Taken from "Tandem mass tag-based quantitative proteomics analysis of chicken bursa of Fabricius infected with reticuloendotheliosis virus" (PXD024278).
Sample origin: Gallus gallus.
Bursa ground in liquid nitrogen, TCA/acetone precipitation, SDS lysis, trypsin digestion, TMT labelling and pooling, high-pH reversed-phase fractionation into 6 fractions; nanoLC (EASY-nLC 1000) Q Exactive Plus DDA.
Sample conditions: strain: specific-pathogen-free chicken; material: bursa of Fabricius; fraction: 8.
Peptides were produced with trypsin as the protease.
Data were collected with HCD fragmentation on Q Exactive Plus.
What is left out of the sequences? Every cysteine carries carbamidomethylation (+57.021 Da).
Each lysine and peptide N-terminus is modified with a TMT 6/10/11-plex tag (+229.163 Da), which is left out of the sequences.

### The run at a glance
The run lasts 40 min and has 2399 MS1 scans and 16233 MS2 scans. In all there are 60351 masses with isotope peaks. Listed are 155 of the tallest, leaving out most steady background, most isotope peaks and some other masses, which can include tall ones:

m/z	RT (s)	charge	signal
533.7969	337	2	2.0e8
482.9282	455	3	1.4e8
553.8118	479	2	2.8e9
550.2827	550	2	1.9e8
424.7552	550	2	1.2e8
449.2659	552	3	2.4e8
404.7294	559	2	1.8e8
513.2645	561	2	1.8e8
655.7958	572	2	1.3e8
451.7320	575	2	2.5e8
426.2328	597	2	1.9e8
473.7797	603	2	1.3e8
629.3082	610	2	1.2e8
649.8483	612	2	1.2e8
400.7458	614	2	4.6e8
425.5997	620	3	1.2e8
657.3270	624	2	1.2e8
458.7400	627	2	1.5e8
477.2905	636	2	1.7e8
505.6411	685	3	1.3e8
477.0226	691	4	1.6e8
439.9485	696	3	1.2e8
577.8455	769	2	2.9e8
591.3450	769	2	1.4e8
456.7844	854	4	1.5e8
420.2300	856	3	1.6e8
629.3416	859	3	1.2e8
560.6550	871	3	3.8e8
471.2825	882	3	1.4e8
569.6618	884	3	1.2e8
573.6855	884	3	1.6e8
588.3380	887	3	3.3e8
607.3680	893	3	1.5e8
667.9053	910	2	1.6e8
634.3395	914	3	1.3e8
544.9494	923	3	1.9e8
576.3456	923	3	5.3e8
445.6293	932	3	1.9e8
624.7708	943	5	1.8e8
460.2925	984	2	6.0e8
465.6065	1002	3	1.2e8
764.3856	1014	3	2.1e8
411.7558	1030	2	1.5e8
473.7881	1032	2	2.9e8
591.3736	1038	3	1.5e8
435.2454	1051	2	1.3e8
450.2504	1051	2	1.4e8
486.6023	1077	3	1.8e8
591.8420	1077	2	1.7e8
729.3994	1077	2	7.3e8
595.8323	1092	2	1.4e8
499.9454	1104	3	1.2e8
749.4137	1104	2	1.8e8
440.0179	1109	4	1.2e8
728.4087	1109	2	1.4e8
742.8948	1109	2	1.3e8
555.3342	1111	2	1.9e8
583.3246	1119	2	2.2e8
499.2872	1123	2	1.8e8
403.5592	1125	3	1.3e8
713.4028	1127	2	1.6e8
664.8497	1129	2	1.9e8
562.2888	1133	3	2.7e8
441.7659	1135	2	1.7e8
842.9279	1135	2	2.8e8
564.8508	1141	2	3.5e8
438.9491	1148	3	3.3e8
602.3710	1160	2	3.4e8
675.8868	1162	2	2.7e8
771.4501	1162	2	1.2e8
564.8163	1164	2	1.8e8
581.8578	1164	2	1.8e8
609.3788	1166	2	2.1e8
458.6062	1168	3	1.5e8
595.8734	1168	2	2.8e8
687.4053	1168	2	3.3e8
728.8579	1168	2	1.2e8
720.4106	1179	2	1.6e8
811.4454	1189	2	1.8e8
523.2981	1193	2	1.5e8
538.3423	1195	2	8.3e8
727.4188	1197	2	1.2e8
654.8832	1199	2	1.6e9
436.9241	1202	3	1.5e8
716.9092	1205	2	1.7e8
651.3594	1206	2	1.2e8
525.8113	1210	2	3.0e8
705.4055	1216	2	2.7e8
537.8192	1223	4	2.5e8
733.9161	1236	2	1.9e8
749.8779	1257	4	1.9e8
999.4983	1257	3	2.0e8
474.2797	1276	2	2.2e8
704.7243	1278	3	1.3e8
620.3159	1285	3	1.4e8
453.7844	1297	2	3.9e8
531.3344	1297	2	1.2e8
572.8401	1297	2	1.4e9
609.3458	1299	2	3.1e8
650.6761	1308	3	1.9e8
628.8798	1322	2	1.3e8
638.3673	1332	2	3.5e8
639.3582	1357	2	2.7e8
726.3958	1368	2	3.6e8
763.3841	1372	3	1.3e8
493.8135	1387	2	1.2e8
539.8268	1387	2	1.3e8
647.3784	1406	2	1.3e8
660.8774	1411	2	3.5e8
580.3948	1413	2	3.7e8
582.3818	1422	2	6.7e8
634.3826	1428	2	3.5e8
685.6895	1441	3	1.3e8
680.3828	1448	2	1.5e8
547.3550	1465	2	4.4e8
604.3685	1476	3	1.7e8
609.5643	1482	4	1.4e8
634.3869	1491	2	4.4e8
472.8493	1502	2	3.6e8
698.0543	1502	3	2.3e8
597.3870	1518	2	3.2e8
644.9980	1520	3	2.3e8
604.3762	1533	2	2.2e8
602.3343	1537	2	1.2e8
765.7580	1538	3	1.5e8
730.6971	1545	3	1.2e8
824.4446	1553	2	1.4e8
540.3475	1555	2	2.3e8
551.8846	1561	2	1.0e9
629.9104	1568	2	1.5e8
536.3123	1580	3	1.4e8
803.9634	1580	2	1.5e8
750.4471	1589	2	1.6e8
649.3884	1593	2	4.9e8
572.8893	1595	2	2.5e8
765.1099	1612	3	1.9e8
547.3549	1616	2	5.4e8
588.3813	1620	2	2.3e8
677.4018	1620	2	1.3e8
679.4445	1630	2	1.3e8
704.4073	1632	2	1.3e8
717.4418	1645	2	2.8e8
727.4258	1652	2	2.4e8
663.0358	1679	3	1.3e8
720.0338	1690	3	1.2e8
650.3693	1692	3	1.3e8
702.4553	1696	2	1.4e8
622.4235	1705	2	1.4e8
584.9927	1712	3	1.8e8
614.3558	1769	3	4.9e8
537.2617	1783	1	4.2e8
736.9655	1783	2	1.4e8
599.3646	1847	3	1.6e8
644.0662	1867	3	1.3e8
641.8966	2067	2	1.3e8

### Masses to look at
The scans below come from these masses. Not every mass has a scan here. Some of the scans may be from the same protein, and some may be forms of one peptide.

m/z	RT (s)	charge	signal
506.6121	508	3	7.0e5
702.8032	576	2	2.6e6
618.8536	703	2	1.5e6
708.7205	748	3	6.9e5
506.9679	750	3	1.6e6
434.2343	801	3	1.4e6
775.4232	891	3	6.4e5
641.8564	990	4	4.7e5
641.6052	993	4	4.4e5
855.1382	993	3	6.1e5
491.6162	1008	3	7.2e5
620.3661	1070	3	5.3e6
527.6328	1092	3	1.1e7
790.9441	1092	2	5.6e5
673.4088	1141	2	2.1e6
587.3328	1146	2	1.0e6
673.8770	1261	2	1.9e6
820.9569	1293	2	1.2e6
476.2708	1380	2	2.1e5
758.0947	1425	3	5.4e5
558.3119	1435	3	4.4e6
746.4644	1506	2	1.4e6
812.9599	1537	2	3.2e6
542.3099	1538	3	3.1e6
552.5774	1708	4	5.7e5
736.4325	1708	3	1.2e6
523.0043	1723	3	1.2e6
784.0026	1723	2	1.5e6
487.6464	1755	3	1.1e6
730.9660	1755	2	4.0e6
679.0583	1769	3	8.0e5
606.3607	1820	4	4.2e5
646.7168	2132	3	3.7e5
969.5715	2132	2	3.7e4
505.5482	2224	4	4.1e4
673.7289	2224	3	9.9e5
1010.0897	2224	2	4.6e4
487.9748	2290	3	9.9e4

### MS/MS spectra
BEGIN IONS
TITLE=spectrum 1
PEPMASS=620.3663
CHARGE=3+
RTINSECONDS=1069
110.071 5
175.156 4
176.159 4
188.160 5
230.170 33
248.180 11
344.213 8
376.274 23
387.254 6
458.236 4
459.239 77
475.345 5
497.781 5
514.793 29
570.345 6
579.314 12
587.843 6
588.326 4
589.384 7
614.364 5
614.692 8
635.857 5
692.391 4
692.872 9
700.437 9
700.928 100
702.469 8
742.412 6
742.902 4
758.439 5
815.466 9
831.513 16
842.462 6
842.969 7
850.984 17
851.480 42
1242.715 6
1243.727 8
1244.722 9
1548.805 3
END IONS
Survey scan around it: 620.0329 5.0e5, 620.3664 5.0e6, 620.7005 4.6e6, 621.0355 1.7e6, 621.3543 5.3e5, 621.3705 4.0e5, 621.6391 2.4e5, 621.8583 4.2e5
Annotated peaks: {"y1 +K": 376.27, "y2 +V": 475.35, "y3 +N": 589.38, "y4 +L": 702.47, "y5 +E": 831.51, "y8++ +PKD": 700.93, "y9++ +D": 758.44, "b1 +N": 344.21, "b2 +D": 459.24, "b5++ +PKD": 514.79, "b6++ +E": 579.31, "b7++ +L": 635.86, "b8++ +N": 692.87, "b9++ +V": 742.41, "p-H2O+++": 614.36, "p-NH3+++": 614.69, "internal DPK": 570.35, "tag ion": 230.17}
Possible sequences:
1. NDPKDELNVK, 0.99
From: TP53-binding protein 1 (TP53BP1, A0A8V0X611)

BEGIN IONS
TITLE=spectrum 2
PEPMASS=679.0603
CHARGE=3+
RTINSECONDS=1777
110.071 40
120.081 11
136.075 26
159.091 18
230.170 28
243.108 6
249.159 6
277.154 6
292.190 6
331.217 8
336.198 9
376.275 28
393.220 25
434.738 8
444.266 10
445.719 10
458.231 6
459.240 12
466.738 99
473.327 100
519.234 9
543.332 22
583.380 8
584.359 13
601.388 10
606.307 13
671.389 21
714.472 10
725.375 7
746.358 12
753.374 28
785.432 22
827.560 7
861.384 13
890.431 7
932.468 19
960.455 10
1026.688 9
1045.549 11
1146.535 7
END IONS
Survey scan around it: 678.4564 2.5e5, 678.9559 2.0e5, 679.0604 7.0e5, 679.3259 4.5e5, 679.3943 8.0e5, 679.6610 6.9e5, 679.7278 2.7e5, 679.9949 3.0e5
Annotated peaks: {"y1 +K": 376.28, "y2 +P": 473.33, "y3 +Q": 601.39, "y4 +L": 714.47, "y5 +L": 827.56, "b2 +DV": 444.27, "b3 +V": 543.33, "b4 +Q": 671.39, "b5 +N": 785.43, "b6 +M[Oxidation]": 932.47, "b7 +L": 1045.55, "y3-NH3": 584.36, "internal QN": 243.11, "internal LY-CO": 249.16, "internal LY": 277.15, "immonium Y": 136.08, "tag ion": 230.17}
Possible sequences:
1. DVVQNM[Oxidation]LYLLQPK, 0.99
From: Uncharacterized protein (LOC424740, A0A8V1A7W5)

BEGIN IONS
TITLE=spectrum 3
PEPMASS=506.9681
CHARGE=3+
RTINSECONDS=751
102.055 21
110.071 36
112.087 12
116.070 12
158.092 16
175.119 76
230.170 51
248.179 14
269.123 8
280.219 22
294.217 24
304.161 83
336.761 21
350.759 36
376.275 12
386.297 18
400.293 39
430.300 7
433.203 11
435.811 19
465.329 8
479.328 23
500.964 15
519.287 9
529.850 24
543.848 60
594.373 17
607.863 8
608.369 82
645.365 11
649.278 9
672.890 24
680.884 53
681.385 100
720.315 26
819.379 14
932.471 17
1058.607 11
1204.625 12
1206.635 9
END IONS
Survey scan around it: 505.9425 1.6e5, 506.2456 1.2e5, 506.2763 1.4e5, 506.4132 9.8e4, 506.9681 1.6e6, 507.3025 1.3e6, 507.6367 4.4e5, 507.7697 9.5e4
Annotated peaks: {"y1 +R": 175.12, "y2 +E": 304.16, "y3 +E": 433.20, "y5 +SE": 649.28, "y6 +A": 720.32, "y7 +V": 819.38, "y8 +L": 932.47, "b1++ +K": 294.22, "b2++ +L": 350.76, "b3++ +V": 400.29, "b4++ +A": 435.81, "b5++ +S": 479.33, "b6++ +E": 543.85, "b7++ +E": 608.37, "b8++ +E": 672.89, "y1-NH3": 158.09, "p-H2O+++": 500.96, "immonium E": 102.06, "immonium R-NH3": 112.09, "tag ion": 230.17}
Possible sequences:
1. KLVASEEER, 0.99
From: TP53-binding protein 1 (TP53BP1, A0A8V0X611)

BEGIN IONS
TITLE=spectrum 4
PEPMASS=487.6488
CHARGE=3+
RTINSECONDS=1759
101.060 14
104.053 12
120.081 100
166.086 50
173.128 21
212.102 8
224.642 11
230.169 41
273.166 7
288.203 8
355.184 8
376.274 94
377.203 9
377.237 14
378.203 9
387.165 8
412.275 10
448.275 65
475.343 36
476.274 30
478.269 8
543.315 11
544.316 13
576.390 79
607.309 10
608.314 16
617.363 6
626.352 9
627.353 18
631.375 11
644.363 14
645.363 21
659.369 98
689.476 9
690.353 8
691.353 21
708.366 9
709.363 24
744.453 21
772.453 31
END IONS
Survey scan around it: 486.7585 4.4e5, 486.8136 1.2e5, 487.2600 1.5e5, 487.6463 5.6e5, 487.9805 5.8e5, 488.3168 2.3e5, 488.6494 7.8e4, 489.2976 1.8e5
Annotated peaks: {"y1 +K": 376.27, "y2 +V": 475.34, "y3 +T": 576.39, "y4 +I": 689.48, "b1 +F": 377.24, "b2 +A": 448.28, "b4 +PN": 659.37, "b5 +L": 772.45, "a4": 631.38, "a5": 744.45, "internal PN": 212.10, "immonium F": 120.08, "tag ion": 230.17}
Possible sequences:
1. FAPNLITVK, 0.90
From: RNA polymerase II subunit A C-terminal domain phosphatase (CTDP1, A0A8V0Y1D0)

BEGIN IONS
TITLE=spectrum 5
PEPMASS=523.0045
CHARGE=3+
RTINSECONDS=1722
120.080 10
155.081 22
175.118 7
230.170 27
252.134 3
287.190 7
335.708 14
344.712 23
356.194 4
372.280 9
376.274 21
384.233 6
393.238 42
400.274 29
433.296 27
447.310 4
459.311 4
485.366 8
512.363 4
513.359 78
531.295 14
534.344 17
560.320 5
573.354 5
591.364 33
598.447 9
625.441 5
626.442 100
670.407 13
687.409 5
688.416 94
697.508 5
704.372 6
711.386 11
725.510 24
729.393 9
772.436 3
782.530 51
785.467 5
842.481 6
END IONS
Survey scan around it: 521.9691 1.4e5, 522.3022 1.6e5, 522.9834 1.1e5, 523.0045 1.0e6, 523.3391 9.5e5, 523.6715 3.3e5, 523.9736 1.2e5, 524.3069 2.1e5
Annotated peaks: {"y1 +K": 376.27, "y2 +G": 433.30, "y3 +T": 534.34, "y4 +G": 591.36, "y5 +P": 688.42, "y5++": 344.71, "y6 +P": 785.47, "y6++": 393.24, "b1 +G": 287.19, "b2 +I": 400.27, "b3 +L": 513.36, "b4 +L": 626.44, "b5 +V": 725.51, "b6 +G": 782.53, "y4-H2O": 573.35, "y5-H2O": 670.41, "y5-H2O++": 335.71, "y6-H2O++": 384.23, "a2": 372.28, "a3": 485.37, "a4": 598.45, "internal GP": 155.08, "internal GPP": 252.13, "tag ion": 230.17}
Possible sequences:
1. GILLVGPPGTGK, 0.99
From: ATP-dependent zinc metalloprotease YME1L1 (YME1L1, Q5ZIG8)

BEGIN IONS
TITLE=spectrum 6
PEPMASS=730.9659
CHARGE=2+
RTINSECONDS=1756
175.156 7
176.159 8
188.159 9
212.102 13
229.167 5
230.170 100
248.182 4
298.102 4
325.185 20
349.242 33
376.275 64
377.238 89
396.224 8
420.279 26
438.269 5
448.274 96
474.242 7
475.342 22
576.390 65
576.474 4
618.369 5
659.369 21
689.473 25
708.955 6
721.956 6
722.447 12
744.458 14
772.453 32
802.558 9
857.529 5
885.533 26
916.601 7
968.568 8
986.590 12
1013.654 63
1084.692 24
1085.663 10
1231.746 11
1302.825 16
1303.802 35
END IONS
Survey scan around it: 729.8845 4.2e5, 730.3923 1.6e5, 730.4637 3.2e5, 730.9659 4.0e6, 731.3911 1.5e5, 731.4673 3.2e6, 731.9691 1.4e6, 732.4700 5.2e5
Same neutral mass as scan 4, at another charge and at about the same time. Recurring here: that scan's b1, b2, b4, b5, y1, y2, y3 and y4.
Annotated peaks: {"y1 +K": 376.28, "y2 +V": 475.34, "y3 +T": 576.39, "y4 +I": 689.47, "y5 +L": 802.56, "y6 +N": 916.60, "y7 +P": 1013.65, "y8 +A": 1084.69, "b1 +F": 377.24, "b2 +A": 448.27, "b4 +PN": 659.37, "b5 +L": 772.45, "b6 +I": 885.53, "b7 +T": 986.59, "b7-H2O": 968.57, "a1": 349.24, "a2": 420.28, "a5": 744.46, "p-H2O++": 721.96, "p-NH3++": 722.45, "internal PN": 212.10, "internal PNL": 325.19, "internal APNL": 396.22, "internal PNLI": 438.27, "tag ion": 230.17}
Possible sequences:
1. FAPNLITVK, 0.99
From: RNA polymerase II subunit A C-terminal domain phosphatase (CTDP1, A0A8V0Y1D0)

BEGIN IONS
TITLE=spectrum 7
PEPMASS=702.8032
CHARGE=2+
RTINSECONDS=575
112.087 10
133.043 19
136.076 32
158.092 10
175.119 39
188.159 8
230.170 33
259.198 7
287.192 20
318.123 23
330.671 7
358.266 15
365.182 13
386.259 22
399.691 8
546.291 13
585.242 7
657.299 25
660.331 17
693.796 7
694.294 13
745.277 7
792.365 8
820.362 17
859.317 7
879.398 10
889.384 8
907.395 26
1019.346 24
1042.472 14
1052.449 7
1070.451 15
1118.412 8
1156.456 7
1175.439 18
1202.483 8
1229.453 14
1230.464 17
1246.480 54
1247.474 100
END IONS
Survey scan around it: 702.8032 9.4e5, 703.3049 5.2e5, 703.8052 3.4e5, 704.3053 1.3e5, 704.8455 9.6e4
Annotated peaks: {"y1 +R": 175.12, "y4 +SYC": 585.24, "y5 +C": 745.28, "y6 +N": 859.32, "y7 +C": 1019.35, "y8 +V": 1118.41, "b1 +G": 287.19, "b2 +V": 386.26, "b3 +C": 546.29, "b4 +N": 660.33, "b5 +C": 820.36, "b6 +S": 907.40, "b7 +Y": 1070.45, "y1-NH3": 158.09, "y2-NH3": 318.12, "b6-H2O": 889.38, "b7-H2O": 1052.45, "a1": 259.20, "a2": 358.27, "a5": 792.37, "a6": 879.40, "p-H2O++": 693.80, "p-NH3++": 694.29, "immonium R-NH3": 112.09, "immonium C(cam)": 133.04, "immonium Y": 136.08, "tag ion": 230.17}
Possible sequences:
1. GVCNCSYCR, 0.99
From: Cell division cycle associated 7 like (CDCA7L, A0A8V0XB89)

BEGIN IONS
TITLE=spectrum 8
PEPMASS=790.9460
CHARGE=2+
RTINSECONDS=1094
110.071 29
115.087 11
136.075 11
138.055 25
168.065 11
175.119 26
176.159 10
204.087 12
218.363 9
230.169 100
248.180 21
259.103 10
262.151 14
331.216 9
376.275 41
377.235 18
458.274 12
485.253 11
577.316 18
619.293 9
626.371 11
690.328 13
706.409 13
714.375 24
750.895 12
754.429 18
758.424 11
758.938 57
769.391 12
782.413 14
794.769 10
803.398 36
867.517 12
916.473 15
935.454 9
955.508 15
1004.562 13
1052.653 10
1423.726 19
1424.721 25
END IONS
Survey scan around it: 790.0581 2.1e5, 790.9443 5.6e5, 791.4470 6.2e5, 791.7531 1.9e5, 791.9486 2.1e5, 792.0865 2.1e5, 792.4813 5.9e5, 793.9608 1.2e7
Annotated peaks: {"y1 +K": 376.28, "y3 +SY": 626.37, "y4 +Q": 754.43, "y5 +L": 867.52, "y6 +H": 1004.56, "b1 +F": 377.24, "b3 +AE": 577.32, "b4 +H": 714.38, "b6 +LQ": 955.51, "immonium H": 110.07, "immonium Y": 136.08, "tag ion": 230.17}
Possible sequences:
1. FAEHLQSYK, 0.99
From: Cell division cycle associated 7 like (CDCA7L, A0A8V0XB89)

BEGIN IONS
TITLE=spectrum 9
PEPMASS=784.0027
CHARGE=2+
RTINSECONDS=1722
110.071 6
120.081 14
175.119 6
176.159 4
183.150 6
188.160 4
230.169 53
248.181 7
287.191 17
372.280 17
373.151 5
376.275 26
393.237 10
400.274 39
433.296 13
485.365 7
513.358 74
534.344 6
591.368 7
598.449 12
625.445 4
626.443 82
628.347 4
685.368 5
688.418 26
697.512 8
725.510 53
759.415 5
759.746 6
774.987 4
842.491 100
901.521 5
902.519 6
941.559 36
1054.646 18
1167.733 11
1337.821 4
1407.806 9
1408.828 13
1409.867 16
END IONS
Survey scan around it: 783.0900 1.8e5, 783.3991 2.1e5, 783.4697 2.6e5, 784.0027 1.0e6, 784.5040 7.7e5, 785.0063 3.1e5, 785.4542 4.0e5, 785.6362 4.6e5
Same neutral mass as scan 5, at another charge and at about the same time. The peaks in common include that scan's b4, b5, y1, y2, y3, y4, y5 and y6++.
Annotated peaks: {"y1 +K": 376.28, "y2 +G": 433.30, "y3 +T": 534.34, "y4 +G": 591.37, "y5 +P": 688.42, "y6++ +P": 393.24, "y7 +G": 842.49, "y8 +V": 941.56, "y9 +L": 1054.65, "y10 +L": 1167.73, "b1 +G": 287.19, "b2 +I": 400.27, "b3 +L": 513.36, "b4 +L": 626.44, "b5 +V": 725.51, "a2": 372.28, "a3": 485.37, "a4": 598.45, "a5": 697.51, "tag ion": 230.17}
Possible sequences:
1. GILLVGPPGTGK, 0.99
From: ATP-dependent zinc metalloprotease YME1L1 (YME1L1, Q5ZIG8)

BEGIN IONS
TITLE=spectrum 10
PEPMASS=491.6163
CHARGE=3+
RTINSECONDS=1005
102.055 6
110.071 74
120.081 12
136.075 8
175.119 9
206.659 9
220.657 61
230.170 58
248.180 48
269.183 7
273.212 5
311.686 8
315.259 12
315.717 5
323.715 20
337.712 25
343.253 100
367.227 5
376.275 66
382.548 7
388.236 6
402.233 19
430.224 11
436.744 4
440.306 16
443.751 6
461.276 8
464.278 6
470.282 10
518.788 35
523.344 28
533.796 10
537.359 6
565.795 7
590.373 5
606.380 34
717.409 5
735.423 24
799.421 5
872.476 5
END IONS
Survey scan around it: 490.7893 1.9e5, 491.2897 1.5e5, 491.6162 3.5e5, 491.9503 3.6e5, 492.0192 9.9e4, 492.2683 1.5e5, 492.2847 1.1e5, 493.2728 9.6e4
Annotated peaks: {"y1 +K": 376.28, "y2 +F": 523.34, "y4 +EM[Oxidation]": 799.42, "y7++ +PPH": 565.80, "b1 +I": 343.25, "b2 +P": 440.31, "b3 +P": 537.36, "b4++ +H": 337.71, "b5++ +E": 402.23, "y3-CH4SO": 606.38, "y4-CH4SO": 735.42, "y5-CH4SO": 872.48, "y7-CH4SO++": 533.80, "a1": 315.26, "p-CH4SO+++": 470.28, "immonium E": 102.06, "immonium H": 110.07, "immonium F": 120.08, "tag ion": 230.17}
Possible sequences:
1. IPPHEM[Oxidation]FK, 0.99
From: Cysteine--tRNA ligase, cytoplasmic (CARS1, Q5F408)

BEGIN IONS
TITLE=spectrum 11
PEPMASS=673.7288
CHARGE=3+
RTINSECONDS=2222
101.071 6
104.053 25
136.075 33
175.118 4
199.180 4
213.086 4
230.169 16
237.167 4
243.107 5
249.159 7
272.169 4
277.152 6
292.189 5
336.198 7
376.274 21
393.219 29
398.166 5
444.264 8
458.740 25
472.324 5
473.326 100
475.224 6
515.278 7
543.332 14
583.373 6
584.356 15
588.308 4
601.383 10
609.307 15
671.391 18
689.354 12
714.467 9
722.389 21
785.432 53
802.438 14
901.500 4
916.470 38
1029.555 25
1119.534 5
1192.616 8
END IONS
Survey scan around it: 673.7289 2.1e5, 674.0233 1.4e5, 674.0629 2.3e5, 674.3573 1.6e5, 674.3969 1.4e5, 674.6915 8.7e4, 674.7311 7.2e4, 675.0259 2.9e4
Against scan 2, this peptide measures about 15.99 Da lighter. The peaks in common include that scan's b2, b3, b4, b5, y1, y2, y3 and y4. Shifted by that mass: scan 2's b6 to 916.47, b7 to 1029.56.
Annotated peaks: {"y1 +K": 376.27, "y2 +P": 473.33, "y2++": 237.17, "y3 +Q": 601.38, "y4 +L": 714.47, "b2 +DV": 444.26, "b3 +V": 543.33, "b4 +Q": 671.39, "b5 +N": 785.43, "b6 +M": 916.47, "b7 +L": 1029.56, "b8 +Y": 1192.62, "y3-H2O": 583.37, "y3-NH3": 584.36, "internal QN": 243.11, "internal LY-CO": 249.16, "internal LY": 277.15, "immonium Q": 101.07, "immonium M": 104.05, "immonium Y": 136.08, "tag ion": 230.17}
Possible sequences:
1. DVVQNMLYLLQPK, 0.99
From: Uncharacterized protein (LOC424740, A0A8V1A7W5)

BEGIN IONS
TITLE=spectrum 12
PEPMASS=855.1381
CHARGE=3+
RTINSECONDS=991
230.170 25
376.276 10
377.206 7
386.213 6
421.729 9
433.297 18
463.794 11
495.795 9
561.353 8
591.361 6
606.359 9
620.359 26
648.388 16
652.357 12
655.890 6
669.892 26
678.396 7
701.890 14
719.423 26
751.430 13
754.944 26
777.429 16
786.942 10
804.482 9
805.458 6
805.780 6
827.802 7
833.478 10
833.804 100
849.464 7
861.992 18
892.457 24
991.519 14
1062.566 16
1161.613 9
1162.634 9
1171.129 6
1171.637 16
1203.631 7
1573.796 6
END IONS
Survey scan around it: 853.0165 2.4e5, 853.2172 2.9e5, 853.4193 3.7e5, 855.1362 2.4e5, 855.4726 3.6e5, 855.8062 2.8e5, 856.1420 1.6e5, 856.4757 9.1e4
Annotated peaks: {"y1 +K": 376.28, "y2 +G": 433.30, "y3 +Q": 561.35, "y4 +S": 648.39, "y5 +E": 777.43, "y6 +D": 892.46, "y7 +V": 991.52, "y8 +A": 1062.57, "b1 +M[Oxidation]": 377.21, "b4++ +QQK": 495.80, "b7++ +PSE": 652.36, "b8++ +V": 701.89, "b9++ +V": 751.43, "b10++ +A": 786.94, "p-CH4SO+++": 833.80, "p-NH3+++": 849.46, "tag ion": 230.17}
Possible sequences:
1. M[Oxidation]QQKPSEVVAVDESQGK, 0.99
From: TP53-binding protein 1 (TP53BP1, A0A8V0X611)

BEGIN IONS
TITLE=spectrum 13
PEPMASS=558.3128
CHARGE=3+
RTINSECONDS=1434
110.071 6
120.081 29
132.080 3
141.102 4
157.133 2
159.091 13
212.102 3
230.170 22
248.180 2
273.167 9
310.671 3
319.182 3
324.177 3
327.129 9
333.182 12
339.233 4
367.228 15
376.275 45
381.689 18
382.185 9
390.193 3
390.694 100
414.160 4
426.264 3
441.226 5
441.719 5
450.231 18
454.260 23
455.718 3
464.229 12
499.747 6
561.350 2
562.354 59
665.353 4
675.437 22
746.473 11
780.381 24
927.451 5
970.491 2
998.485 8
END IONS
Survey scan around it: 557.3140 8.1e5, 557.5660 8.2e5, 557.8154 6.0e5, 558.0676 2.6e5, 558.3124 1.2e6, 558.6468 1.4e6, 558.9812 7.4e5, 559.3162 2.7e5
Annotated peaks: {"y1 +K": 376.28, "y2 +W": 562.35, "y3 +L": 675.44, "y4 +A": 746.47, "b1 +H": 367.23, "b2 +S": 454.26, "b4 +PN": 665.35, "b4++": 333.18, "b5 +D": 780.38, "b5++": 390.69, "b6 +F": 927.45, "b6++": 464.23, "b7 +A": 998.49, "b7++": 499.75, "y2-NH3++": 273.17, "b4-H2O++": 324.18, "b5-H2O++": 381.69, "b5-NH3++": 382.19, "b6-NH3++": 455.72, "a1": 339.23, "a2": 426.26, "a7": 970.49, "internal PN": 212.10, "internal PND": 327.13, "internal SPND": 414.16, "immonium H": 110.07, "immonium F": 120.08, "immonium W": 159.09, "tag ion": 230.17}
Possible sequences:
1. HSPNDFALWK, 0.99
From: Cysteine--tRNA ligase, cytoplasmic (CARS1, Q5F408)

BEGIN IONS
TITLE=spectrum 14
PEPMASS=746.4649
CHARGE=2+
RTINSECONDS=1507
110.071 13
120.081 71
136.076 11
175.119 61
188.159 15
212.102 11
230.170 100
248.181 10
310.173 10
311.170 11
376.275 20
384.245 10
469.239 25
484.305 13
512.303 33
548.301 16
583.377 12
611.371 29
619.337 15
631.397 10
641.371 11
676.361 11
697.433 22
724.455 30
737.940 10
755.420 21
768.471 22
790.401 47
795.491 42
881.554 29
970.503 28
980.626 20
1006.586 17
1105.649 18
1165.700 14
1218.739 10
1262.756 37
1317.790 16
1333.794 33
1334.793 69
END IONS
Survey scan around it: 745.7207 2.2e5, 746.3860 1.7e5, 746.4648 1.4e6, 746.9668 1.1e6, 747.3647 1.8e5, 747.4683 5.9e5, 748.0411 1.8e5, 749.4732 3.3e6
Annotated peaks: {"y1 +R": 175.12, "y7": 697.43, "y8 +A": 768.47, "y9 +I": 881.55, "y10 +V": 980.63, "y12 +GQ": 1165.70, "b2 +PG": 384.25, "b3 +Q": 512.30, "b4 +V": 611.37, "b5 +I": 724.46, "b6 +A": 795.49, "b9 +PGG": 1006.59, "b10 +V": 1105.65, "b11 +L": 1218.74, "a3": 484.31, "a4": 583.38, "internal PGG": 212.10, "internal PGGV": 311.17, "tag ion": 230.17}
Possible sequences:
1. PGQVIAPGGVLVR, 0.99
From: RNA polymerase II subunit A C-terminal domain phosphatase (CTDP1, A0A8V0Y1D0)

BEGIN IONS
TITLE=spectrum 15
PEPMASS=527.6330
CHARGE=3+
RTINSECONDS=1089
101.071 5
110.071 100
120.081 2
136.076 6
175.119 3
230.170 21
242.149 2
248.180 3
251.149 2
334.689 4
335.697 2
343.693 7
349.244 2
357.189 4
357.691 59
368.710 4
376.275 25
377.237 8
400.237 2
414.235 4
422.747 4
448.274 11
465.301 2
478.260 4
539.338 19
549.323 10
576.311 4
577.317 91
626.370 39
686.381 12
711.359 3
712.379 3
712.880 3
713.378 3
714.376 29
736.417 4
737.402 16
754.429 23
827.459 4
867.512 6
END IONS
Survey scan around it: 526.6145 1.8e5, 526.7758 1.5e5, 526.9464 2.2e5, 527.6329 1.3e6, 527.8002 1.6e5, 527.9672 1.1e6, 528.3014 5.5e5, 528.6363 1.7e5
The same neutral mass as scan 8, in a different charge state and at about the same time. Shared peaks include that scan's b1, b3, b4, y1, y3, y4 and y5.
Annotated peaks: {"y1 +K": 376.28, "y2 +Y": 539.34, "y3 +S": 626.37, "y4 +Q": 754.43, "y5 +L": 867.51, "b1 +F": 377.24, "b2 +A": 448.27, "b3 +E": 577.32, "b4 +H": 714.38, "b4++": 357.69, "b5 +L": 827.46, "b5++": 414.24, "b6++ +Q": 478.26, "y4-H2O": 736.42, "y4-NH3": 737.40, "y4-H2O++": 368.71, "a1": 349.24, "a3": 549.32, "a4": 686.38, "internal LQ": 242.15, "internal HL": 251.15, "immonium Q": 101.07, "immonium H": 110.07, "immonium F": 120.08, "immonium Y": 136.08, "tag ion": 230.17}
Possible sequences:
1. FAEHLQSYK, 0.99
From: Cell division cycle associated 7 like (CDCA7L, A0A8V0XB89)

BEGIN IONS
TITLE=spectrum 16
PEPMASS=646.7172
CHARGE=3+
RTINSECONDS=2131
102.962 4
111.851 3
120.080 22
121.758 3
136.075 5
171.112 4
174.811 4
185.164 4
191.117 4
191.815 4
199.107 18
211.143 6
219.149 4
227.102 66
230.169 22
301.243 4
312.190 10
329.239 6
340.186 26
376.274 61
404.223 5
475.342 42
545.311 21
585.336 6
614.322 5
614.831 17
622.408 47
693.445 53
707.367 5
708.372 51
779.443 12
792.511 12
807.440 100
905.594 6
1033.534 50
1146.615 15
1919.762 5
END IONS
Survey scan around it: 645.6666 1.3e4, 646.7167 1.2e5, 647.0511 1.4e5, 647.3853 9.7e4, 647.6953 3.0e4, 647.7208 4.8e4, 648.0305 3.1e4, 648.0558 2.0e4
Annotated peaks: {"y1 +K": 376.27, "y2 +V": 475.34, "y3 +F": 622.41, "y4 +A": 693.45, "y5 +V": 792.51, "y6 +I": 905.59, "b1 +V": 329.24, "b3 +SE": 545.31, "b4 +Y": 708.37, "b5 +V": 807.44, "b7 +PE": 1033.53, "b8 +I": 1146.62, "a1": 301.24, "a5": 779.44, "internal VA": 171.11, "internal PE-CO": 199.11, "internal PE": 227.10, "internal PEI": 340.19, "immonium F": 120.08, "immonium Y": 136.08, "tag ion": 230.17}
Possible sequences:
1. VSEYVPEIVAFVK, 0.99
From: Cysteine--tRNA ligase, cytoplasmic (CARS1, Q5F408)

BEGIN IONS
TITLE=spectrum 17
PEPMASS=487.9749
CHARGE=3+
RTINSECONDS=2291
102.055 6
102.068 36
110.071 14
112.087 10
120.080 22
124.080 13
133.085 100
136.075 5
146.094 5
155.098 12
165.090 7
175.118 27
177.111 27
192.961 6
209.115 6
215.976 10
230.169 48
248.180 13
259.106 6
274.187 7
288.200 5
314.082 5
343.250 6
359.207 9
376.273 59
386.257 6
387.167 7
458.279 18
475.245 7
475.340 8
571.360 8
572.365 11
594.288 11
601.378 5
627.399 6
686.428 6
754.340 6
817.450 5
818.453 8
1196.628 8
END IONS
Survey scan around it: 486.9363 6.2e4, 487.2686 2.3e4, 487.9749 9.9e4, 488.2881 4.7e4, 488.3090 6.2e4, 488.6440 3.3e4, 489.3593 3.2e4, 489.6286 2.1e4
Annotated peaks: -
Possible sequences: not identified

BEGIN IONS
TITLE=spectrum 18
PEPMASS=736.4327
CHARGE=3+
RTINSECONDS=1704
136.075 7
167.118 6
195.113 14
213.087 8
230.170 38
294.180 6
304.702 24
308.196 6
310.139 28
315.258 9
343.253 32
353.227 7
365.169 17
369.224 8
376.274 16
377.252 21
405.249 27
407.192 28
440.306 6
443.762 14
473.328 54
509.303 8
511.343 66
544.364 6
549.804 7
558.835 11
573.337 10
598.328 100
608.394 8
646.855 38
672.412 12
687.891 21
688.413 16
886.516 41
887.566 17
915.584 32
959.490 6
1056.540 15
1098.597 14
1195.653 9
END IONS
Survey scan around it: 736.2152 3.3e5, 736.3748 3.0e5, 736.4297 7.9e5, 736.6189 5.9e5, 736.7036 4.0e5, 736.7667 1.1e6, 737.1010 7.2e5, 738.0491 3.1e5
Annotated peaks: {"y1 +K": 376.27, "y2 +P": 473.33, "y3 +A": 544.36, "y5 +GS": 688.41, "y7 +PT": 886.52, "y7++": 443.76, "y9 +PD": 1098.60, "y9++": 549.80, "y10 +P": 1195.65, "y10++": 598.33, "y11++ +P": 646.86, "b1 +I": 343.25, "b2 +P": 440.31, "b3 +A": 511.34, "b4 +P": 608.39, "b7 +PPI": 915.58, "a1": 315.26, "internal PP-CO": 167.12, "internal PP": 195.11, "internal PD": 213.09, "internal PPI": 308.20, "internal PPD": 310.14, "internal PPPI": 405.25, "internal PPPD": 407.19, "internal PAPPPI": 573.34, "tag ion": 230.17}
Possible sequences:
1. IPAPPPIPPPDPTGSAPK, 0.99
From: OXA1L mitochondrial inner membrane protein (OXA1L, A0A8V0XL15)

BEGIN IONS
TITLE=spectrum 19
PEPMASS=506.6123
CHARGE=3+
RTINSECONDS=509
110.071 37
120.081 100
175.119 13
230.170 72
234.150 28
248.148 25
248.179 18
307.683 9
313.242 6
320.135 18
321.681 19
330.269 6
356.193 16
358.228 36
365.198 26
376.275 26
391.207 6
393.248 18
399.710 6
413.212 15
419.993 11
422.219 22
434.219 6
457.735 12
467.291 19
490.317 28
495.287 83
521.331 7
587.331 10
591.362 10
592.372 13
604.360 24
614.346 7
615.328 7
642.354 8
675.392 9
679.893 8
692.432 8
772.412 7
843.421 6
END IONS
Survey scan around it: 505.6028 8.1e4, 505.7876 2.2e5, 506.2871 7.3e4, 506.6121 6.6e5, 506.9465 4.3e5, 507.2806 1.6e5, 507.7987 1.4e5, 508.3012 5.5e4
Annotated peaks: {"y1 +K": 376.28, "y2 +N": 490.32, "y3 +N": 604.36, "y4 +A": 675.39, "b1 +Q": 358.23, "b2 +H": 495.29, "b2++": 248.15, "b3 +F": 642.35, "b3++": 321.68, "b4++ +S": 365.20, "b5 +N": 843.42, "b5++": 422.22, "b6++ +A": 457.74, "y3-NH3": 587.33, "y5-NH3": 772.41, "b4-H2O++": 356.19, "b5-H2O++": 413.21, "a2": 467.29, "immonium H": 110.07, "immonium F": 120.08, "tag ion": 230.17}
Possible sequences:
1. QHFSNANNK, 0.99
From: TP53-binding protein 1 (TP53BP1, A0A8V0X611)

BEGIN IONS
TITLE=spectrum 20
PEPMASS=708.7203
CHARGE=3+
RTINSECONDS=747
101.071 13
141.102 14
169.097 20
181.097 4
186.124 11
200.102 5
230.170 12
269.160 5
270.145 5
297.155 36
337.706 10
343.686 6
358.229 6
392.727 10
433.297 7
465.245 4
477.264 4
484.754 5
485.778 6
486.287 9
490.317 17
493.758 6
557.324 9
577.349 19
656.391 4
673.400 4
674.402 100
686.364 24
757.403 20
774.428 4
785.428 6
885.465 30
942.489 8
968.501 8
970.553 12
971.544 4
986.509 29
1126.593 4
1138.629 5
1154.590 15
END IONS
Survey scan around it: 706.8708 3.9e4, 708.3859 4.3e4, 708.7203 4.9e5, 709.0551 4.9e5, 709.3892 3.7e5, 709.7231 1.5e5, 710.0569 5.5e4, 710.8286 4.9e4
Annotated peaks: {"y2 +GK": 433.30, "y3 +G": 490.32, "y4 +S": 577.35, "y5 +P": 674.40, "y5++": 337.71, "y8 +PAQ": 970.55, "y8++": 485.78, "y10 +PA": 1138.63, "b1 +Q": 358.23, "b2 +Q": 486.29, "b3 +A": 557.32, "b4 +E": 686.36, "b5 +A": 757.40, "b6 +Q": 885.47, "b7 +T": 986.51, "b9 +PA": 1154.59, "y5-H2O": 656.39, "y6-NH3": 785.43, "y6-H2O++": 392.73, "y8-NH3++": 477.26, "b7-H2O": 968.50, "internal PA-CO": 141.10, "internal PA": 169.10, "internal QA": 200.10, "internal TPA": 270.15, "internal PAQ": 297.16, "internal PAPAQ": 465.25, "immonium Q": 101.07, "tag ion": 230.17}
Possible sequences:
1. QQAEAQTPAPAQPSGGK, 0.99
From: mRNA export factor GLE1 (GLE1, A0A8V1AH06)

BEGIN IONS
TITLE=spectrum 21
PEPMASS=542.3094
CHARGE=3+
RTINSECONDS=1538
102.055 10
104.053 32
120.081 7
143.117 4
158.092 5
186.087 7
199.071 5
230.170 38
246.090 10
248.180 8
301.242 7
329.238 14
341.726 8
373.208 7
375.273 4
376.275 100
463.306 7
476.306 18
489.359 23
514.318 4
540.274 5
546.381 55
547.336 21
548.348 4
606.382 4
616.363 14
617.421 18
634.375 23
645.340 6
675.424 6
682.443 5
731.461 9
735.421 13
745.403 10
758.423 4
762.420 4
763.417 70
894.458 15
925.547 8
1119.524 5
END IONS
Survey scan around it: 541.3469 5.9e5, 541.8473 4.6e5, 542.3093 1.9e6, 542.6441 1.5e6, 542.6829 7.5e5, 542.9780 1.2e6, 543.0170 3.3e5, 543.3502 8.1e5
Annotated peaks: {"y1 +K": 376.28, "y2 +I": 489.36, "y3 +G": 546.38, "y4 +A": 617.42, "y5 +N": 731.46, "b1 +V": 329.24, "b2 +F": 476.31, "b4 +AS": 634.38, "b5 +E": 763.42, "b6 +M": 894.46, "b4-H2O": 616.36, "b5-H2O": 745.40, "b9-NH3": 1119.52, "a1": 301.24, "a4": 606.38, "a5": 735.42, "internal NA-CO": 158.09, "internal NA": 186.09, "internal MN": 246.09, "immonium E": 102.06, "immonium M": 104.05, "immonium F": 120.08, "tag ion": 230.17}
Possible sequences:
1. VFASEMNAGIK, 0.99
From: Leucine--tRNA ligase, cytoplasmic (LARS, A0A8V0Z3U7)

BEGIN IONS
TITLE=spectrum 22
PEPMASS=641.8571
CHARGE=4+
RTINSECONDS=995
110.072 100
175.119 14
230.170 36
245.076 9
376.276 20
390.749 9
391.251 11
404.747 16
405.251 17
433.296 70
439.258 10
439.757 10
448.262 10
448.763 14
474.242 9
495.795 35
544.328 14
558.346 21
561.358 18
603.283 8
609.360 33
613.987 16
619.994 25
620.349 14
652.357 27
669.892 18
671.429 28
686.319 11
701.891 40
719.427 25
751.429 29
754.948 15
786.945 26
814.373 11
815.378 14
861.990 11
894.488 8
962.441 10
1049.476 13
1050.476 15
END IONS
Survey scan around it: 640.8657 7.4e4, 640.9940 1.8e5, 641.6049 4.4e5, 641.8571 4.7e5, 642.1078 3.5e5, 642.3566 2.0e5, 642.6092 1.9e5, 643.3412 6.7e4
Annotated peaks: {"y1 +K": 376.28, "y2 +G": 433.30, "y3 +Q": 561.36, "b4++": 495.80, "b5++ +P": 544.33, "b7++ +SE": 652.36, "b8++ +V": 701.89, "b9++ +V": 751.43, "b10++ +A": 786.95, "tag ion": 230.17}
Possible sequences:
1. M[Oxidation]QQKPSEVVAVDESQGK via the M+1 peak, 0.99
From: TP53-binding protein 1 (TP53BP1, A0A8V0X611)

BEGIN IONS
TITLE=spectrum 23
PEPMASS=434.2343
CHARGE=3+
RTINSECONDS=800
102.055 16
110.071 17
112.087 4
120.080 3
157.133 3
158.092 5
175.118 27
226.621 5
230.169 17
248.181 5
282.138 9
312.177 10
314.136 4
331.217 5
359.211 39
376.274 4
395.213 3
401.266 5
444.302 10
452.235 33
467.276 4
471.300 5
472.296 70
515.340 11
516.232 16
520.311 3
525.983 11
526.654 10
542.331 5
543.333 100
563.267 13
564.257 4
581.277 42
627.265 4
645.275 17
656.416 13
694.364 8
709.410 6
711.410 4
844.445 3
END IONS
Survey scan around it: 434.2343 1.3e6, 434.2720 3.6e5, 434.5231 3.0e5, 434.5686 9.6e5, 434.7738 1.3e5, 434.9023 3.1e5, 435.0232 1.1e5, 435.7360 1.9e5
Annotated peaks: {"y1 +R": 175.12, "y2 +H": 312.18, "y4 +GM[Oxidation]": 516.23, "y5 +E": 645.28, "b1 +E": 359.21, "b2 +L": 472.30, "b3 +A": 543.33, "b4 +I": 656.42, "y1-NH3": 158.09, "y3-CH4SO": 395.21, "y4-CH4SO": 452.24, "y5-CH4SO": 581.28, "y5-H2O": 627.27, "y5-H2O++": 314.14, "y6-CH4SO": 694.36, "a1": 331.22, "a2": 444.30, "a3": 515.34, "immonium E": 102.06, "immonium H": 110.07, "immonium R-NH3": 112.09, "tag ion": 230.17}
Possible sequences:
1. ELAIEGM[Oxidation]HR, 0.99
From: Leucine--tRNA ligase, cytoplasmic (LARS, A0A8V0Z3U7)

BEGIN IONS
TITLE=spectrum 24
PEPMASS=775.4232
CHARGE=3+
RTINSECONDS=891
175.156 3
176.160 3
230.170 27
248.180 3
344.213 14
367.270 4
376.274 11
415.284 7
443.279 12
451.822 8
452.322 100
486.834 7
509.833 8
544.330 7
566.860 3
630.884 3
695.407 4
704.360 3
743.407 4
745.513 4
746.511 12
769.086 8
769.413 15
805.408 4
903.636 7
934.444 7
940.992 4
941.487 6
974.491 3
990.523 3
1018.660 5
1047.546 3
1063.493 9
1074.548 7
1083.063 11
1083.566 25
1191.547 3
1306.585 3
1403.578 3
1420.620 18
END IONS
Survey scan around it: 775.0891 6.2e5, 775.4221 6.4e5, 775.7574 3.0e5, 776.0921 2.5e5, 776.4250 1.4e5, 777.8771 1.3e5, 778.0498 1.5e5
Annotated peaks: {"y1 +K": 376.27, "y2++ +K": 367.27, "y4 +GL": 903.64, "y4++": 452.32, "y5 +N[Deamidated]": 1018.66, "y5++": 509.83, "y6++ +N": 566.86, "y7++ +Q": 630.88, "y8++ +E": 695.41, "y12++": 940.99, "y13++ +V": 990.52, "b1 +N": 344.21, "b2 +V": 443.28, "b3 +T": 544.33, "b4 +C": 704.36, "b5 +T": 805.41, "b6 +E": 934.44, "b7 +E": 1063.49, "b8 +Q": 1191.55, "b10 +NN[Deamidated]": 1420.62, "b13++ +GLK": 974.49, "b10-NH3": 1403.58, "a2": 415.28, "p-H2O+++": 769.09, "p-NH3+++": 769.41, "tag ion": 230.17, "y12++ isotope": 941.49}
Possible sequences:
1. NVTCTEEQNN[Deamidated]GLKK via the M+1 peak, 0.90
From: RNA polymerase II subunit A C-terminal domain phosphatase (CTDP1, A0A8V0Y1D0)

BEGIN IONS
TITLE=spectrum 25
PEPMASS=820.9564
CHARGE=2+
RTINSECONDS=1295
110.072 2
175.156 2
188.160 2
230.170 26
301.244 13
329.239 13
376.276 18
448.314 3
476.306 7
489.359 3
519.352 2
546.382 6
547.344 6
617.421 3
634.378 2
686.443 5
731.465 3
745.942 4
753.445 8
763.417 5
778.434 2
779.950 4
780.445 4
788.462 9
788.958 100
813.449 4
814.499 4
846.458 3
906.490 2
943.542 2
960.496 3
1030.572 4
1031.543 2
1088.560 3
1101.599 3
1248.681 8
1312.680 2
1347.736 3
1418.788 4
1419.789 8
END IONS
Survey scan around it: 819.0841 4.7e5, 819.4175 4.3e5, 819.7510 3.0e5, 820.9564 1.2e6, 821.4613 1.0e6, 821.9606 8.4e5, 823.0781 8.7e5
Relative to scan 21, this peptide measures about 15.99 Da heavier. The peaks in common include scan 21's b2, b4, b5, y1, y2, y3, y4 and y5.
Annotated peaks: {"y1 +K": 376.28, "y2 +I": 489.36, "y3 +G": 546.38, "y4 +A": 617.42, "y5 +N": 731.47, "y10": 1312.68, "b1 +V": 329.24, "b2 +F": 476.31, "b3 +A": 547.34, "b4 +S": 634.38, "b5 +E": 763.42, "y6-CH4SO": 814.50, "y7-CH4SO": 943.54, "y8-CH4SO": 1030.57, "y10-CH4SO": 1248.68, "b6-CH4SO": 846.46, "b7-CH4SO": 960.50, "b8-CH4SO": 1031.54, "b9-CH4SO": 1088.56, "a1": 301.24, "a2": 448.31, "a3": 519.35, "p-CH4SO++": 788.96, "tag ion": 230.17}
Possible sequences:
1. VFASEM[Oxidation]NAGIK, 0.99
From: Leucine--tRNA ligase, cytoplasmic (LARS, A0A8V0Z3U7)

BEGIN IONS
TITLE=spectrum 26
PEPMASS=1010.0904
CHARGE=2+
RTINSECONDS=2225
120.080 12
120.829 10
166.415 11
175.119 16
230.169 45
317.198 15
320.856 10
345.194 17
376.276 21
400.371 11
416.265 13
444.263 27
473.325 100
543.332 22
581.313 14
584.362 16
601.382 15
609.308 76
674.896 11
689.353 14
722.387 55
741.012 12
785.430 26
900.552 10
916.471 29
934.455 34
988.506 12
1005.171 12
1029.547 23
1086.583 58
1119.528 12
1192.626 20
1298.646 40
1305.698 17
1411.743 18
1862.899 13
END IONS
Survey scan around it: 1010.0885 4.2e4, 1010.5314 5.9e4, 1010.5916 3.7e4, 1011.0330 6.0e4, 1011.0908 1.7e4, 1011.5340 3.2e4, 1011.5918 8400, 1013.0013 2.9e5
The same neutral mass as scan 11, at another charge and at about the same time. Recurring here: scan 11's b3, b5, b6, b7, b8, y1, y2 and y3.
Annotated peaks: {"y1 +K": 376.28, "y2 +P": 473.33, "y3 +Q": 601.38, "y9++": 674.90, "b1 +D": 345.19, "b2 +V": 444.26, "b3 +V": 543.33, "b5 +QN": 785.43, "b6 +M": 916.47, "b7 +L": 1029.55, "b8 +Y": 1192.63, "b9 +L": 1305.70, "y3-NH3": 584.36, "a1": 317.20, "a2": 416.27, "tag ion": 230.17}
Possible sequences:
1. DVVQNMLYLLQPK, 0.99
From: Uncharacterized protein (LOC424740, A0A8V1A7W5)

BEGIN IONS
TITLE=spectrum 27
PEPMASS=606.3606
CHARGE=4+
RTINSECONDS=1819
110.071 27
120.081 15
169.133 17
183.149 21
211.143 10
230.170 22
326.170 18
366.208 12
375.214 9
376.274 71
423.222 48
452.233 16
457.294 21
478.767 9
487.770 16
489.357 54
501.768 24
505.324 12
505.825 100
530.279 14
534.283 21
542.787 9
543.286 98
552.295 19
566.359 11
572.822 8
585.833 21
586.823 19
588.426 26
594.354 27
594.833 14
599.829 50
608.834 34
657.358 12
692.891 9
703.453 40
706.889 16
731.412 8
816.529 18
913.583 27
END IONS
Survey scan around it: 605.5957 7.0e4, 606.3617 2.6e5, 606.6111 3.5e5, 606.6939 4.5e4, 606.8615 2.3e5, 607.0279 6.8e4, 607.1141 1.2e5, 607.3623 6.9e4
Annotated peaks: {"y1 +K": 376.27, "y2 +L": 489.36, "y3 +V": 588.43, "y4 +D": 703.45, "y5 +L": 816.53, "y6 +P": 913.58, "y7++ +P": 505.83, "b3 +VAG": 457.29, "b4 +H": 594.35, "b5 +H": 731.41, "b5++": 366.21, "b7++ +N[Deamidated]G": 452.23, "b8++ +V": 501.77, "b9++ +T": 552.30, "b10++ +I": 608.83, "b11++ +P": 657.36, "b12++ +V": 706.89, "b9-H2O++": 543.29, "b10-H2O++": 599.83, "a4": 566.36, "internal IP-CO": 183.15, "internal IP": 211.14, "internal PLD": 326.17, "internal PPLD": 423.22, "immonium H": 110.07, "tag ion": 230.17}
Possible sequences:
1. VAGHHN[Deamidated]GVTIPVPPLDVLK, 0.95
From: Bromodomain containing 1 (BRD1, A0A8V0Y7Q1)

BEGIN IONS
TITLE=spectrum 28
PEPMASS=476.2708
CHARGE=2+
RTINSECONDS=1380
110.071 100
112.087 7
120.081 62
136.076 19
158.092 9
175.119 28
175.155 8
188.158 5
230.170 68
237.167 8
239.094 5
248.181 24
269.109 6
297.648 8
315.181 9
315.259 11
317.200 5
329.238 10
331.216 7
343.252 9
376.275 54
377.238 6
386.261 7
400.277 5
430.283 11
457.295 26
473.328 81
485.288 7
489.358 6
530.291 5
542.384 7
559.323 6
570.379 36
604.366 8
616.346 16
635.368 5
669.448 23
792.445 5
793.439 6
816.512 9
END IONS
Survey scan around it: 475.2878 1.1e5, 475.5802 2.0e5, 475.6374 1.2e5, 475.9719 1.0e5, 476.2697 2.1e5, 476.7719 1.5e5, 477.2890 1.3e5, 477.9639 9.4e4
Annotated peaks: -
Possible sequences: no reliable match

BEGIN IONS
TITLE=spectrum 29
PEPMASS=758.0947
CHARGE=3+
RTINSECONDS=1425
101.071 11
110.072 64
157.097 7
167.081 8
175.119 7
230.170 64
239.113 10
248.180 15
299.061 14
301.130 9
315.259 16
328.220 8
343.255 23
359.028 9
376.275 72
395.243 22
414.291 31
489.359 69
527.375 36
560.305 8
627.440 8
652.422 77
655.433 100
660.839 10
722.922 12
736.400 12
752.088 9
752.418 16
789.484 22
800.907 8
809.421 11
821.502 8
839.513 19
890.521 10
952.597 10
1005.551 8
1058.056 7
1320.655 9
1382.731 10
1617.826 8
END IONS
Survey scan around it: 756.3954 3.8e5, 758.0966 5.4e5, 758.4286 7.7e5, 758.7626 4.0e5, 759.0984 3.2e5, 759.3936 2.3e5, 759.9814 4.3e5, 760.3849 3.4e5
Annotated peaks: {"y1 +K": 376.28, "y2 +I": 489.36, "y3 +Y": 652.42, "y4 +H": 789.48, "y4++": 395.24, "y5 +T": 890.52, "y6 +D": 1005.55, "y7++ +N": 560.31, "y9 +SN": 1320.66, "y9++": 660.84, "y12 +PSI": 1617.83, "y12++": 809.42, "b1 +I": 343.26, "b2 +A": 414.29, "b3 +L": 527.38, "b4 +Q": 655.43, "b6 +PS": 839.51, "b7 +I": 952.60, "b11": 1382.73, "y12-NH3++": 800.91, "b6-H2O": 821.50, "a1": 315.26, "a4": 627.44, "p-H2O+++": 752.09, "p-NH3+++": 752.42, "internal TH": 239.11, "internal HY": 301.13, "immonium Q": 101.07, "immonium H": 110.07, "tag ion": 230.17}
Possible sequences:
1. IALQPSISNNDTHYIK, 0.99
From: Kinesin-like protein KIF14 (KIF14, A0A8V0YLM5)

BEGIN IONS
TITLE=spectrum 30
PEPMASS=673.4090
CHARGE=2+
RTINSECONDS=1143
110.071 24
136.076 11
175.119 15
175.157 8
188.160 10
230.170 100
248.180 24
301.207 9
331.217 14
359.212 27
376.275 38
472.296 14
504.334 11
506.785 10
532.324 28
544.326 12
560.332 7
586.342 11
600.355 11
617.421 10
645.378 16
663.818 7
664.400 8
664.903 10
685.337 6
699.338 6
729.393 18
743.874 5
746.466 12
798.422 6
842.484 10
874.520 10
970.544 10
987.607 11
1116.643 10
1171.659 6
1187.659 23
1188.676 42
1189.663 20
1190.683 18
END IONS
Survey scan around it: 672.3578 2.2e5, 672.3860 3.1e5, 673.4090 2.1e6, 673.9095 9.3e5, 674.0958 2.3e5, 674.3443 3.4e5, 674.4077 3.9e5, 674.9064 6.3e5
Annotated peaks: {"y1 +K": 376.28, "y2 +Q": 504.33, "y3 +L": 617.42, "y4 +E": 746.47, "y5 +Q": 874.52, "y6 +L": 987.61, "b1 +E": 359.21, "b2 +L": 472.30, "b3 +Q": 600.36, "b4 +E": 729.39, "b5 +L": 842.48, "b6 +Q": 970.54, "a1": 331.22, "p-H2O++": 664.40, "p-NH3++": 664.90, "tag ion": 230.17}
Possible sequences:
1. ELQELQK, 0.98
From: Lipid droplet assembly factor 1 (TMEM159, A0A8V0Z6E5)

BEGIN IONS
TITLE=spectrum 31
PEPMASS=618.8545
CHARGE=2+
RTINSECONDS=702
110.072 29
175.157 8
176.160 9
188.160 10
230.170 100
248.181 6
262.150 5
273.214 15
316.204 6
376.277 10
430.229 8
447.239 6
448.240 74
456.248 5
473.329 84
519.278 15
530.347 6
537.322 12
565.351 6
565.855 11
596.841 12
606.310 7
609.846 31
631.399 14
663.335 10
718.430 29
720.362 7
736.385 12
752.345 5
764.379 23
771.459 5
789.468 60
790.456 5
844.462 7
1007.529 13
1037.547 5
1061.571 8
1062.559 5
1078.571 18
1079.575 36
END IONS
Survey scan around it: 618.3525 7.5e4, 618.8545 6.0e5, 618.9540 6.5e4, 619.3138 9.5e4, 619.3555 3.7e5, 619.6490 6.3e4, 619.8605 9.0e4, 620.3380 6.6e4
Annotated peaks: {"y1 +K": 376.28, "y2 +P": 473.33, "y4 +SA": 631.40, "y4++": 316.20, "y5 +S": 718.43, "b3 +MAS": 519.28, "b4 +S": 606.31, "b6 +SA": 764.38, "a6": 736.39, "p-H2O++": 609.85, "tag ion": 230.17}
Possible sequences:
1. MASSSAPK, 0.35
2. another sequence or form, 0.65
From: Myotubularin (MTM1, A0A8V0YDK9), if the peptide is right

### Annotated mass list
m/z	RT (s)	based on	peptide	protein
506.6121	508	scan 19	QHFSNANNK	TP53BP1
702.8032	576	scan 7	GVCNCSYCR	CDCA7L
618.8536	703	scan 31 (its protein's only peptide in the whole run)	MASSSAPK (only a guess)	MTM1, if the peptide is right (rests on one peptide)
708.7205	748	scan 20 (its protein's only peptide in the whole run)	QQAEAQTPAPAQPSGGK	GLE1 (rests on one peptide)
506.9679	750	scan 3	KLVASEEER	TP53BP1
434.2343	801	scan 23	ELAIEGM[Oxidation]HR	LARS
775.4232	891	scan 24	NVTCTEEQNN[Deamidated]GLKK via the M+1 peak	CTDP1
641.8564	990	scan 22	M[Oxidation]QQKPSEVVAVDESQGK via the M+1 peak	TP53BP1
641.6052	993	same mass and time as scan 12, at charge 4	M[Oxidation]QQKPSEVVAVDESQGK	TP53BP1
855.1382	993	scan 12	M[Oxidation]QQKPSEVVAVDESQGK	TP53BP1
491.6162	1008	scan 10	IPPHEM[Oxidation]FK	CARS1
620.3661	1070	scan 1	NDPKDELNVK	TP53BP1
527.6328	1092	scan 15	FAEHLQSYK	CDCA7L
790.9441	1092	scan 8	FAEHLQSYK	CDCA7L
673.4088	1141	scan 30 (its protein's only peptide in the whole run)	ELQELQK	TMEM159 (rests on one peptide)
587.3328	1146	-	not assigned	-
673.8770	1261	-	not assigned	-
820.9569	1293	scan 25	VFASEM[Oxidation]NAGIK	LARS
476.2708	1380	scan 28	not assigned	-
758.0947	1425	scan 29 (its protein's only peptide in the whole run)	IALQPSISNNDTHYIK	KIF14 (rests on one peptide)
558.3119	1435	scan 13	HSPNDFALWK	CARS1
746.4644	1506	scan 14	PGQVIAPGGVLVR	CTDP1
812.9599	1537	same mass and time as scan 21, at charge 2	VFASEMNAGIK	LARS
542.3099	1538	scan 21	VFASEMNAGIK	LARS
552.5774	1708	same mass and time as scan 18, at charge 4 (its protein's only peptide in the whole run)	IPAPPPIPPPDPTGSAPK	OXA1L (rests on one peptide)
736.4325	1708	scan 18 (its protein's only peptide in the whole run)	IPAPPPIPPPDPTGSAPK	OXA1L (rests on one peptide)
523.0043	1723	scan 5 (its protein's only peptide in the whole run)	GILLVGPPGTGK	YME1L1 (rests on one peptide)
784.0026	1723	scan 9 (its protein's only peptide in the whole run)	GILLVGPPGTGK	YME1L1 (rests on one peptide)
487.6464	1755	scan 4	FAPNLITVK	CTDP1
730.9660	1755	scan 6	FAPNLITVK	CTDP1
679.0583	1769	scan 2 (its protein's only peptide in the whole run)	DVVQNM[Oxidation]LYLLQPK	Uncharacterized protein (A0A8V1A7W5) (rests on one peptide)
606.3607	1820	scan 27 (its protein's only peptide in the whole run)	VAGHHN[Deamidated]GVTIPVPPLDVLK	BRD1 (rests on one peptide)
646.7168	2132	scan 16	VSEYVPEIVAFVK	CARS1
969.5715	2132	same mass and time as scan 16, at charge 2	VSEYVPEIVAFVK	CARS1
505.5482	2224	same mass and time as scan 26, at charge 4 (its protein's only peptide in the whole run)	DVVQNMLYLLQPK	Uncharacterized protein (A0A8V1A7W5) (rests on one peptide)
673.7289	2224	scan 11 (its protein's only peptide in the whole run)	DVVQNMLYLLQPK	Uncharacterized protein (A0A8V1A7W5) (rests on one peptide)
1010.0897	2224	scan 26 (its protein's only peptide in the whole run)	DVVQNMLYLLQPK	Uncharacterized protein (A0A8V1A7W5) (rests on one peptide)
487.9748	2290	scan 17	not assigned	-

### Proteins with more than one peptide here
- Scans 1, 3, 12, 19 and 22: 4 peptides of TP53-binding protein 1 (TP53BP1, A0A8V0X611). These scans cover residues 180-189, 1048-1064, 1598-1606 and 1830-1838 of its 1900 residues.
- Scans 4, 6, 14 and 24: 3 peptides of RNA polymerase II subunit A C-terminal domain phosphatase (CTDP1, A0A8V0Y1D0). These scans cover residues 99-111, 311-319 and 369-382 of its 994 residues.
- Scans 7, 8 and 15: 2 peptides of Cell division cycle associated 7 like (CDCA7L, A0A8V0XB89). These scans cover residues 244-252 and 366-374 of its 412 residues.
- Scans 10, 13 and 16: 3 peptides of Cysteine--tRNA ligase, cytoplasmic (CARS1, Q5F408). These scans cover residues 241-253, 315-324 and 685-692 of its 748 residues.
- Scans 21, 23 and 25: 2 peptides of Leucine--tRNA ligase, cytoplasmic (LARS, A0A8V0Z3U7). These scans cover residues 838-848 and 879-887 of its 1218 residues.